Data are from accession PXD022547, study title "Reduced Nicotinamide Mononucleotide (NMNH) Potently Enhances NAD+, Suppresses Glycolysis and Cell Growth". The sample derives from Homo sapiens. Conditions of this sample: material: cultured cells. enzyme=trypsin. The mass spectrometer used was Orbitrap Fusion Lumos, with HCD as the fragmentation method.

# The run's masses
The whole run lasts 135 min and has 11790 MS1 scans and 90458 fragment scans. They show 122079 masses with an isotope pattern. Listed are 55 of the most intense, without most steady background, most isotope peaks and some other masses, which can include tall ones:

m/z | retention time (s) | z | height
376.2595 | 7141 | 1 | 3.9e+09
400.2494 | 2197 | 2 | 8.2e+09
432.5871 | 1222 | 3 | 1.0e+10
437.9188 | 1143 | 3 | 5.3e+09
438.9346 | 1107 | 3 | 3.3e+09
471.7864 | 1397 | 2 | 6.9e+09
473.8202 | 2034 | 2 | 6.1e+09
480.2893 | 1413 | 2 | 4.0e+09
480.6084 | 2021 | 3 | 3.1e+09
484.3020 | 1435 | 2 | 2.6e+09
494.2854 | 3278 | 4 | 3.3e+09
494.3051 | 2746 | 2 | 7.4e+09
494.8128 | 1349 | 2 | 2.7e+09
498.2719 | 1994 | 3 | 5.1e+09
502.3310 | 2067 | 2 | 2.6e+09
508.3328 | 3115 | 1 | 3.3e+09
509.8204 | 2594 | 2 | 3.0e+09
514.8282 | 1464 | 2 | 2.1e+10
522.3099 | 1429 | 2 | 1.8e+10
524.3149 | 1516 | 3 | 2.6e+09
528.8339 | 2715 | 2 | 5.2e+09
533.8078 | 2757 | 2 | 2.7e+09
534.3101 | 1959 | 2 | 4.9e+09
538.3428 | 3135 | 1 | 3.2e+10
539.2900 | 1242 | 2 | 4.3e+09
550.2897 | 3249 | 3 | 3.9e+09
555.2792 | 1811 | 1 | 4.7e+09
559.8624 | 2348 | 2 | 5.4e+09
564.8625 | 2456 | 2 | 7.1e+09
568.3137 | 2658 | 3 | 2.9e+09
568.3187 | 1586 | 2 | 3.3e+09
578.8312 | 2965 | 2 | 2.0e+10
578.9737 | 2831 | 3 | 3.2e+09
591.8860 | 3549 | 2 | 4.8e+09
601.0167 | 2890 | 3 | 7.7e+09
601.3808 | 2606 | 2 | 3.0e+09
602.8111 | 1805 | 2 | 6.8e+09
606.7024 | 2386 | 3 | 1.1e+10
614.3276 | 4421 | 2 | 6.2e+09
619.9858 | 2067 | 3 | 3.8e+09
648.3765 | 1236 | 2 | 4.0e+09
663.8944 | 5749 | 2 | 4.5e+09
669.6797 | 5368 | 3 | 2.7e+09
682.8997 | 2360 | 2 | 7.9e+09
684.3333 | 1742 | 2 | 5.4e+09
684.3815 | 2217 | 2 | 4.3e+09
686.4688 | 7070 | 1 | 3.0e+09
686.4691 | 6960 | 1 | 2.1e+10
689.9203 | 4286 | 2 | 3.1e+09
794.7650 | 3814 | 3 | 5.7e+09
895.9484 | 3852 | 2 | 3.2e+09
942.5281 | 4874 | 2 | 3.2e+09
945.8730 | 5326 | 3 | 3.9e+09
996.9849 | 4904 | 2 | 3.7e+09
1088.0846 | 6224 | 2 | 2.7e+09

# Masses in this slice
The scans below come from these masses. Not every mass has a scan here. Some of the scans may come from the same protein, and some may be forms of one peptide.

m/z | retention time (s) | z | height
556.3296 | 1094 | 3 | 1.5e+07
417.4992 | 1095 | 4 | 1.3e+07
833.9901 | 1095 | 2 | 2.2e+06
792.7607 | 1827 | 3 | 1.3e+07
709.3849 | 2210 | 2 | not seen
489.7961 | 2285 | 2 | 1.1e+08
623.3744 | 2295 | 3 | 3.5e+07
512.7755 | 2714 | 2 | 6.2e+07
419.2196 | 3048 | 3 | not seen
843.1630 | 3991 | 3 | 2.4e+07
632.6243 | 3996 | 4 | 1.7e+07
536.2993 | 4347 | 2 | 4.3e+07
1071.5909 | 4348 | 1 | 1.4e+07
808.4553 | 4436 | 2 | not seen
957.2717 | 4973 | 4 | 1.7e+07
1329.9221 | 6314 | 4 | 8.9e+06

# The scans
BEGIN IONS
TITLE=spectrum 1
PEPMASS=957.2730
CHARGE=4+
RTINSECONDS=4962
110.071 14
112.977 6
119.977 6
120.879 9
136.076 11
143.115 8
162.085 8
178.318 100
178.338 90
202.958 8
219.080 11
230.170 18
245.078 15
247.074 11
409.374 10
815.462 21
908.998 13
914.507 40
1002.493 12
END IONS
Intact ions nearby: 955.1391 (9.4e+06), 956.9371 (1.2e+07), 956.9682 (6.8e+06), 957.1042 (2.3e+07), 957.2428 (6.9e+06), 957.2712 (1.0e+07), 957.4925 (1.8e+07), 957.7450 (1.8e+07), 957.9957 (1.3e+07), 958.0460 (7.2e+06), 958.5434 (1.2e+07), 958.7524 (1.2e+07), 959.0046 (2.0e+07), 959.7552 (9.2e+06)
Explained peaks: no ion series assigned
Best hit: unidentified

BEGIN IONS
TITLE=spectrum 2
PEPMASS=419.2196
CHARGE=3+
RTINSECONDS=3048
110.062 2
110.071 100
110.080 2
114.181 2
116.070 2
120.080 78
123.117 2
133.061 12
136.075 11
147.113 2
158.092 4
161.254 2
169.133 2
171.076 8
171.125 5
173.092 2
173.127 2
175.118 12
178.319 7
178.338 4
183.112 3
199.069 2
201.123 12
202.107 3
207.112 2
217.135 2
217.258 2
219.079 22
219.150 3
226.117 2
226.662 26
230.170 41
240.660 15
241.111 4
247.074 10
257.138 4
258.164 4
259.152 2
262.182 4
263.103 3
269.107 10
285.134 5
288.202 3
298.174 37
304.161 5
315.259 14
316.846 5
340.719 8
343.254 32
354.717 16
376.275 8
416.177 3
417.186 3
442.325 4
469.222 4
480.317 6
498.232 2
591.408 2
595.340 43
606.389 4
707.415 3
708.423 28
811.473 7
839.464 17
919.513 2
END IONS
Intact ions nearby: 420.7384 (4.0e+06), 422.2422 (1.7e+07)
Explained peaks: 133.061 is y1 +N; 417.186 is y3 +HF; 343.254 is b1 +(+229.16)-L; 480.317 is b2 +H; 240.660 is b2²⁺; 595.340 is b3 +D; 298.174 is b3²⁺; 708.423 is b4 +L; 354.717 is b4²⁺; 839.464 is b5 +M; 263.103 is y2-NH3; 315.259 is a1; 811.473 is a5; 241.111 is int. MH-CO; 257.138 is int. HF-CO; 269.107 is int. MH; 285.134 is int. HF; 416.177 is int. MHF; 110.071 is imm. H; 120.080 is imm. F; 230.170 is tag ion
Best hit: (+229.16)-LHDLMHFN - 90%

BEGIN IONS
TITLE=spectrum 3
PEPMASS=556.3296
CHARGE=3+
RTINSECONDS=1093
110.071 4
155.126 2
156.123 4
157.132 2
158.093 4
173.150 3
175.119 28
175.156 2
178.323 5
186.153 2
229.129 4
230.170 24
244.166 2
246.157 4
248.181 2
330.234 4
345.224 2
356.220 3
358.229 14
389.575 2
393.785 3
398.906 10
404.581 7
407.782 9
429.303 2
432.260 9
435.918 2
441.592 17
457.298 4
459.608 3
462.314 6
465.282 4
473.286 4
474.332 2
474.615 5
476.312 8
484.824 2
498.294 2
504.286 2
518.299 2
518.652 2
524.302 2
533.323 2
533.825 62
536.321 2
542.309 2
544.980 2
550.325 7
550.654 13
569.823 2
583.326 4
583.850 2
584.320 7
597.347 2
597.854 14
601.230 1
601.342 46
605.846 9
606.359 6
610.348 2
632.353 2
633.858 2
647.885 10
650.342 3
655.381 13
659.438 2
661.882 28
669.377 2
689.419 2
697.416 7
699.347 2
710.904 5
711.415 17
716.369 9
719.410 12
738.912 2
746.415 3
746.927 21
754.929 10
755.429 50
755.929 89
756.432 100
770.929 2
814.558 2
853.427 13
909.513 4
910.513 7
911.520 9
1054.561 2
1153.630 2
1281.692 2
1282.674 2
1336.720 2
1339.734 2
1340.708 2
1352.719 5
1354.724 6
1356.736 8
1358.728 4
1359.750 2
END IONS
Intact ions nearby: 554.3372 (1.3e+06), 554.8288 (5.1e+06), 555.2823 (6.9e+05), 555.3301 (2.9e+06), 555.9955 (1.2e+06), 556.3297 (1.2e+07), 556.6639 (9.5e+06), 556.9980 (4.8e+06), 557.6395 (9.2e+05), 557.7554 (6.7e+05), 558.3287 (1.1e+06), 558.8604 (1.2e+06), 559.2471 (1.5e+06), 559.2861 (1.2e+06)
Explained peaks: 175.119 is y1 +R; 246.157 is y2 +A; 345.224 is y3 +V; 473.286 is y4 +Q; 601.342 is y5 +Q; 716.369 is y6 +D; 853.427 is y7 +H; 605.846 is y8²⁺ +K(+229.16); 655.381 is y9²⁺ +V; 358.229 is b1 +(+229.16)-Q; 457.298 is b2 +V; 814.558 is b3 +K(+229.16); 407.782 is b3²⁺; 476.312 is b4²⁺ +H; 533.825 is b5²⁺ +D; 597.854 is b6²⁺ +Q; 661.882 is b7²⁺ +Q; 711.415 is b8²⁺ +V; 158.093 is y1-NH3; 229.129 is y2-NH3; 584.320 is y5-NH3; 699.347 is y6-NH3; 330.234 is a1; 429.303 is a2; 550.325 is parent-H2O³⁺; 550.654 is parent-NH3³⁺; 610.348 is int. K(+229.16)HD; 110.071 is imm. H; 230.170 is tag ion
Best hit: (+229.16)-QVK(+229.16)HDQQVAR - 99%

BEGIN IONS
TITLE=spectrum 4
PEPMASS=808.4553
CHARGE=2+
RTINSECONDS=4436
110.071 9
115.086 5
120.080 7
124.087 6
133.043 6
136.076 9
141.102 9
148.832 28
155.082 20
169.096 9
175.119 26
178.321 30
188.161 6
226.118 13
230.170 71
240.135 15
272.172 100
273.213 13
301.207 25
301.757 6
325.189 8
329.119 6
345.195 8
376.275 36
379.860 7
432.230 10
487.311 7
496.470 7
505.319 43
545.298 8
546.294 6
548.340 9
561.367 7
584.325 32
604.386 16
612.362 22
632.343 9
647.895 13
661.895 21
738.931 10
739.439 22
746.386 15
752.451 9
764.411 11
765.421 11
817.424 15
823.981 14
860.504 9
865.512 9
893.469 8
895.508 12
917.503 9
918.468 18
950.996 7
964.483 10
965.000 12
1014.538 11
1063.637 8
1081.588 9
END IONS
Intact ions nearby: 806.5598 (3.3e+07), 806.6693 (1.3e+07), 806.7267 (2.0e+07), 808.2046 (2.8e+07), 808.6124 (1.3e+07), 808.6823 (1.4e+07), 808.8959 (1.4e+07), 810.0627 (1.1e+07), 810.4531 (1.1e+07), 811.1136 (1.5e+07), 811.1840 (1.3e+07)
Explained peaks: no ion series assigned
Best hit: none found

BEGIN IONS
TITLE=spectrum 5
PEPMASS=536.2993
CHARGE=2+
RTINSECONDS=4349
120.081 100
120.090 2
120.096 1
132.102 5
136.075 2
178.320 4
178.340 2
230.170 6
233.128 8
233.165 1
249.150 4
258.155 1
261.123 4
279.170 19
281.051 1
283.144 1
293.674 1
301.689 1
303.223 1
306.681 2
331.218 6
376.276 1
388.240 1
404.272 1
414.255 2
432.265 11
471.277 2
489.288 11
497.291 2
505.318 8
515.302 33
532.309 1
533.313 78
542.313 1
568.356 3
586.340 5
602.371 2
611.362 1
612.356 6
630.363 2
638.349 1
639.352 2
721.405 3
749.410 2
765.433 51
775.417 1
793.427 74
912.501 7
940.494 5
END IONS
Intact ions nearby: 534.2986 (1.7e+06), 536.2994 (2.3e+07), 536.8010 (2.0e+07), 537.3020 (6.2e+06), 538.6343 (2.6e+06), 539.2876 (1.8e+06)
Explained peaks: 132.102 is y1 +L; 279.170 is y2 +F; 331.218 is b1 +(+229.16)-T; 432.265 is b2 +T; 533.313 is b3 +T; 630.363 is b4 +P; 793.427 is b5 +Y; 940.494 is b6 +F; 414.255 is b2-H2O; 515.302 is b3-H2O; 612.356 is b4-H2O; 775.417 is b5-H2O; 303.223 is a1; 404.272 is a2; 505.318 is a3; 602.371 is a4; 765.433 is a5; 912.501 is a6; 233.128 is int. PY-CO; 261.123 is int. PY; 120.081 is imm. F; 136.075 is imm. Y; 230.170 is tag ion
Best hit: (+229.16)-TTTPYFL - 99%

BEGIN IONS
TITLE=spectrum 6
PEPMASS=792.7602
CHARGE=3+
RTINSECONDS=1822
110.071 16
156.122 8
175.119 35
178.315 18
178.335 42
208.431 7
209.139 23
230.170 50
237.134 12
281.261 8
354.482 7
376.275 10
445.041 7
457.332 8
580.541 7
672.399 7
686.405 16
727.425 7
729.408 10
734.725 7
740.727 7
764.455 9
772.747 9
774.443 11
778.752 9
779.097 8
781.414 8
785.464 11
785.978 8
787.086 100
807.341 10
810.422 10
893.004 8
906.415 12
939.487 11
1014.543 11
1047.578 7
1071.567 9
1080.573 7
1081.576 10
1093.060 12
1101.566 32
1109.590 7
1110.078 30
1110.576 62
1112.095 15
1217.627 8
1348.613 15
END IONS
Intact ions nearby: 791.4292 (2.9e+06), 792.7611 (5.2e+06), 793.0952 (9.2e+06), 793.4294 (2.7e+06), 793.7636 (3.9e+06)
Explained peaks: 175.119 is y1 +R; 807.341 is y6; 906.415 is y7 +V; 810.422 is y11²⁺; 1014.543 is b6; 686.405 is b7²⁺ +K(+229.16); 785.464 is b9²⁺ +VV; 893.004 is b11²⁺ +TN; 1101.566 is b14²⁺ +C(+57.02)QE; 727.425 is b8-NH3²⁺; 1093.060 is b14-NH3²⁺; 787.086 is parent-NH3³⁺; 230.170 is tag ion
Best hit: (+229.16)-LREEQEK(+229.16)VVTNC(+57.02)QER - 99%

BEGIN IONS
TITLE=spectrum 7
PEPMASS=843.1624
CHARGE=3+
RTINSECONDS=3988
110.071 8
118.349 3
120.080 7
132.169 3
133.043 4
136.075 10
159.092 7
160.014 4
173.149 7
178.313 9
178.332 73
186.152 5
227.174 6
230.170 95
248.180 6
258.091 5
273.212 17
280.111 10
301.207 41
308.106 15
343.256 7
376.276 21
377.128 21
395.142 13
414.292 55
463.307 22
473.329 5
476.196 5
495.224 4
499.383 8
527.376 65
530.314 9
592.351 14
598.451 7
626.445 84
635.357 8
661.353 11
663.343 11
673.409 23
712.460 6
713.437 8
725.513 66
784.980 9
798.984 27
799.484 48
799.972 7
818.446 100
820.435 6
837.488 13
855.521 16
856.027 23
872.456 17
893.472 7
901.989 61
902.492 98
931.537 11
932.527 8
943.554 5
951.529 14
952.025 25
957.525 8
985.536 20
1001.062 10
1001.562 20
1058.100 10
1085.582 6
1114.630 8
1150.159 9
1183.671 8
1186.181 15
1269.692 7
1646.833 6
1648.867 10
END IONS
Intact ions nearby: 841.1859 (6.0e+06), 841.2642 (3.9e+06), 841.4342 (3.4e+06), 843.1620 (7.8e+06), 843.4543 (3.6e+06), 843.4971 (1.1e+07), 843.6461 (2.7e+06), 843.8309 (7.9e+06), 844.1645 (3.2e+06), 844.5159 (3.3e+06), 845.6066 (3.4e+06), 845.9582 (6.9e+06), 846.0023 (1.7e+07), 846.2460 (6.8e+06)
Explained peaks: 376.276 is y1 +K(+229.16); 463.307 is y2 +S; 592.351 is y3 +E; 818.446 is y5 +PE; 931.537 is y6 +I; 673.409 is y8²⁺ +GK(+229.16); 901.989 is y12²⁺; 951.529 is y13²⁺ +V; 1001.062 is y14²⁺ +V; 301.207 is b1 +(+229.16)-A; 414.292 is b2 +L; 527.376 is b3 +I; 626.445 is b4 +V; 725.513 is b5 +V; 798.984 is b11²⁺; 855.521 is b12²⁺ +I; 893.472 is y12-NH3²⁺; 273.212 is a1; 499.383 is a3; 598.451 is a4; 837.488 is parent-NH3³⁺; 227.174 is int. LI; 258.091 is int. PC(+57.02); 872.456 is int. PC(+57.02)AEGK(+229.16); 133.043 is imm. C(cam); 230.170 is tag ion; 799.484 is b11²⁺ M+1; 856.027 is b12²⁺ M+1; 902.492 is y12²⁺ M+1; 952.025 is y13²⁺ M+1; 1001.562 is y14²⁺ M+1
Best hit: (+229.16)-ALIVVPC(+57.02)AEGK(+229.16)IPEESK(+229.16) - 99%

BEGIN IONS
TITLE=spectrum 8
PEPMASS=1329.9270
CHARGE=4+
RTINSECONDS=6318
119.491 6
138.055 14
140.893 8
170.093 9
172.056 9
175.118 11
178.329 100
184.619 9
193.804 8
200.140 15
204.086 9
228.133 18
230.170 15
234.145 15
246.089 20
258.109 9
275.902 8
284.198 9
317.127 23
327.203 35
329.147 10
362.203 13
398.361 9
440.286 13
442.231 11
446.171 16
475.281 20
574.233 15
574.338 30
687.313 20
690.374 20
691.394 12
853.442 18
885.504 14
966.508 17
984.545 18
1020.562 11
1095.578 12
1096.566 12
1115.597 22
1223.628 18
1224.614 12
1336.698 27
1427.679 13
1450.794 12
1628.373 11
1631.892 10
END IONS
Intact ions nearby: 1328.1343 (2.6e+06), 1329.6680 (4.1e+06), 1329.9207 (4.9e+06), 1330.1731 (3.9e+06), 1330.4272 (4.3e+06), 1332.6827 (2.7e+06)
Explained peaks: no ion series assigned
Best hit: unassigned

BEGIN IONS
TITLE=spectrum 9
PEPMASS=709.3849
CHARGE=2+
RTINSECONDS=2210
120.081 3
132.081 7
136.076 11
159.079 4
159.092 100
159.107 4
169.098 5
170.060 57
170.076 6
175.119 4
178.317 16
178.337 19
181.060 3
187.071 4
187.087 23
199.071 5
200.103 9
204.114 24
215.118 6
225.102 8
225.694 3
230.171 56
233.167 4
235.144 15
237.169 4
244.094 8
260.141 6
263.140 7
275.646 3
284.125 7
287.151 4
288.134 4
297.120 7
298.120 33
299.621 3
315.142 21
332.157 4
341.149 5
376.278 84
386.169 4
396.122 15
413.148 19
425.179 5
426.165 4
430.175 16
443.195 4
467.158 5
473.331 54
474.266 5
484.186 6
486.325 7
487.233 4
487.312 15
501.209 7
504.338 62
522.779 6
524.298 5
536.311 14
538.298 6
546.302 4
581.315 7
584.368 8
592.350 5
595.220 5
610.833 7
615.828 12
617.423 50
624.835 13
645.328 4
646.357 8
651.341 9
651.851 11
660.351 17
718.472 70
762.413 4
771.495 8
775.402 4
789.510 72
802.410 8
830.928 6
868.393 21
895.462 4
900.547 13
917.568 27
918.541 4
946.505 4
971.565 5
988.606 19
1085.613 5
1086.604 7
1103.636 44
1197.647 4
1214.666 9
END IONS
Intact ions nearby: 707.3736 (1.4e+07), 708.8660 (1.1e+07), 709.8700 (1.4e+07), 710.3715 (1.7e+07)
Explained peaks: 376.278 is y1 +K(+229.16); 504.338 is y2 +Q; 617.423 is y3 +L; 718.472 is y4 +T; 789.510 is y5 +A; 917.568 is y6 +Q; 988.606 is y7 +A; 1103.636 is y8 +D; 430.175 is b3 +WQD; 501.209 is b4 +A; 486.325 is y2-H2O; 487.312 is y2-NH3; 771.495 is y5-H2O; 900.547 is y6-NH3; 1085.613 is y8-H2O; 1086.604 is y8-NH3; 1214.666 is y9-NH3; 298.120 is b2-NH3; 413.148 is b3-NH3; 484.186 is b4-NH3; 287.151 is a2; 159.079 is int. DA-CO; 187.071 is int. DA; 200.103 is int. AQ; 244.094 is int. QD; 386.169 is int. DAQA; 159.092 is imm. W; 230.171 is tag ion
Best hit: WQDAQATLQK(+229.16) - 99%

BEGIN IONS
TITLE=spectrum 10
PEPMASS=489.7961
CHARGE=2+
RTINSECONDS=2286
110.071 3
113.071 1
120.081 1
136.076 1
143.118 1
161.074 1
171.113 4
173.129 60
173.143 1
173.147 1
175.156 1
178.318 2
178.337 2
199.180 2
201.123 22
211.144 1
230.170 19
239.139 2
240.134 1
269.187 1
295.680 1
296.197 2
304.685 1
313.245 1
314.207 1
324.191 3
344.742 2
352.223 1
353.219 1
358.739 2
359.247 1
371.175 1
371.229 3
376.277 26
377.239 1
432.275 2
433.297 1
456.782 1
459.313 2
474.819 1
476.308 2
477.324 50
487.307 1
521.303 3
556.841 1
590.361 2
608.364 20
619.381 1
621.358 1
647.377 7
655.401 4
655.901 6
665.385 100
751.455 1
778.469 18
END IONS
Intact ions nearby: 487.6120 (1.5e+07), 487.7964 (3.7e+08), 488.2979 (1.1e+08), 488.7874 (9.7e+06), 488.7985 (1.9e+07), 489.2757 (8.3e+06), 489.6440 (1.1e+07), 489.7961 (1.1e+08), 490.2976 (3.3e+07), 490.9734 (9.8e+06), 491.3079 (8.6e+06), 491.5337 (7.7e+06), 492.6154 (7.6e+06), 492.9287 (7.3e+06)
Explained peaks: 376.277 is y1 +K(+229.16); 477.324 is y2 +T; 608.364 is y3 +M; 665.385 is y4 +G; 778.469 is y5 +I; 201.123 is b2 +SL; 314.207 is b3 +I; 371.229 is b4 +G; 359.247 is y1-NH3; 459.313 is y2-H2O; 647.377 is y4-H2O; 324.191 is y4-H2O²⁺; 296.197 is b3-H2O; 353.219 is b4-H2O; 173.129 is a2; 143.118 is int. IG-CO; 171.113 is int. IG; 230.170 is tag ion
Best hit: SLIGMTK(+229.16) - 98%

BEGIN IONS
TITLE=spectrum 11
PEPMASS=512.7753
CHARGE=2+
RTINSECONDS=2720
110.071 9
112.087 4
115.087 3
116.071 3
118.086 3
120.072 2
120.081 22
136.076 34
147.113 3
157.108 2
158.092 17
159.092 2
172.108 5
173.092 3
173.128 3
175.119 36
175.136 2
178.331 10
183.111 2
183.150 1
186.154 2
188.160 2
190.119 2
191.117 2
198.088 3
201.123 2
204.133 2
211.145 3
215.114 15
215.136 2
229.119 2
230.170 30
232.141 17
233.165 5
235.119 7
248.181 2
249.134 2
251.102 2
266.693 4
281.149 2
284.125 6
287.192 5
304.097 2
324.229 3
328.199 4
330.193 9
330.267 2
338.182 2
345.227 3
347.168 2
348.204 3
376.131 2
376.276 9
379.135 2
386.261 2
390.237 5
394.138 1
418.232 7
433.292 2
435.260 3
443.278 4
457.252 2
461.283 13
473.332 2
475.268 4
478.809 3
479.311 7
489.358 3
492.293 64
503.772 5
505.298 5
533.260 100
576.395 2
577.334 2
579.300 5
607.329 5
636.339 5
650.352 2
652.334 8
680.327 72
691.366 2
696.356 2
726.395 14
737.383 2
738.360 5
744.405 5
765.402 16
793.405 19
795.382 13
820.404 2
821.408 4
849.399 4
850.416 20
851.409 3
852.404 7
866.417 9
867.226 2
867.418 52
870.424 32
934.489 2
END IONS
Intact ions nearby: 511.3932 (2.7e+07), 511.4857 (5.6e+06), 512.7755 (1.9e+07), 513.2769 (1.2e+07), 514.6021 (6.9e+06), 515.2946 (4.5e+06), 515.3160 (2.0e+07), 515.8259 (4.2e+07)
Explained peaks: 175.119 is y1 +R; 232.141 is y2 +G; 345.227 is y3 +I; 492.293 is y4 +F; 738.360 is y6 +MD; 287.192 is b1 +(+229.16)-G; 418.232 is b2 +M; 533.260 is b3 +D; 680.327 is b4 +F; 793.405 is b5 +I; 157.108 is y1-H2O; 158.092 is y1-NH3; 215.114 is y2-NH3; 328.199 is y3-NH3; 475.268 is y4-NH3; 390.237 is a2; 652.334 is a4; 503.772 is parent-H2O²⁺; 112.087 is imm. R-NH3; 120.081 is imm. F; 230.170 is tag ion
Best hit: (+229.16)-GMDFIGR - 99%

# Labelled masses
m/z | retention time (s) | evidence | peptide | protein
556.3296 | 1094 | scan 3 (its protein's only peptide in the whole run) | (+229.16)-QVK(+229.16)HDQQVAR | ANAPC16 (rests on one peptide)
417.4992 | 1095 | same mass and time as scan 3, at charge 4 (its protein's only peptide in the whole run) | (+229.16)-QVK(+229.16)HDQQVAR | ANAPC16 (rests on one peptide)
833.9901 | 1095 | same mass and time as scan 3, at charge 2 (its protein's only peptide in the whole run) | (+229.16)-QVK(+229.16)HDQQVAR | ANAPC16 (rests on one peptide)
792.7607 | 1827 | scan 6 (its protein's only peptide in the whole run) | (+229.16)-LREEQEK(+229.16)VVTNC(+57.02)QER | URI1 (rests on one peptide)
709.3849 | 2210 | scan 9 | WQDAQATLQK(+229.16) | SNX1
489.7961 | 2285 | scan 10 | SLIGMTK(+229.16) | SNX1
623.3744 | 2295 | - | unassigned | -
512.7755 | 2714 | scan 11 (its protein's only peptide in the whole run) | (+229.16)-GMDFIGR | PDPR (rests on one peptide)
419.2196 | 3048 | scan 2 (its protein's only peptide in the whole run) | (+229.16)-LHDLMHFN | PLA2G4A (rests on one peptide)
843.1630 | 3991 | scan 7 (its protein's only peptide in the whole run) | (+229.16)-ALIVVPC(+57.02)AEGK(+229.16)IPEESK(+229.16) | SREK1 (rests on one peptide)
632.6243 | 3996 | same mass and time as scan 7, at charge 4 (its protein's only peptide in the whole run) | (+229.16)-ALIVVPC(+57.02)AEGK(+229.16)IPEESK(+229.16) | SREK1 (rests on one peptide)
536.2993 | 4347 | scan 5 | (+229.16)-TTTPYFL | PPP6C
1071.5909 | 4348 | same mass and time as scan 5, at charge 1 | (+229.16)-TTTPYFL | PPP6C
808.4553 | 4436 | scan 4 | unassigned | -
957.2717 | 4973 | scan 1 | unassigned | -
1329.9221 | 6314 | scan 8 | unassigned | -

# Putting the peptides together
- Scans 9 and 10: 2 peptides of Sorting nexin-1 (SNX1, Q13596). These scans cover residues 215-221 and 420-429 of its 522 residues.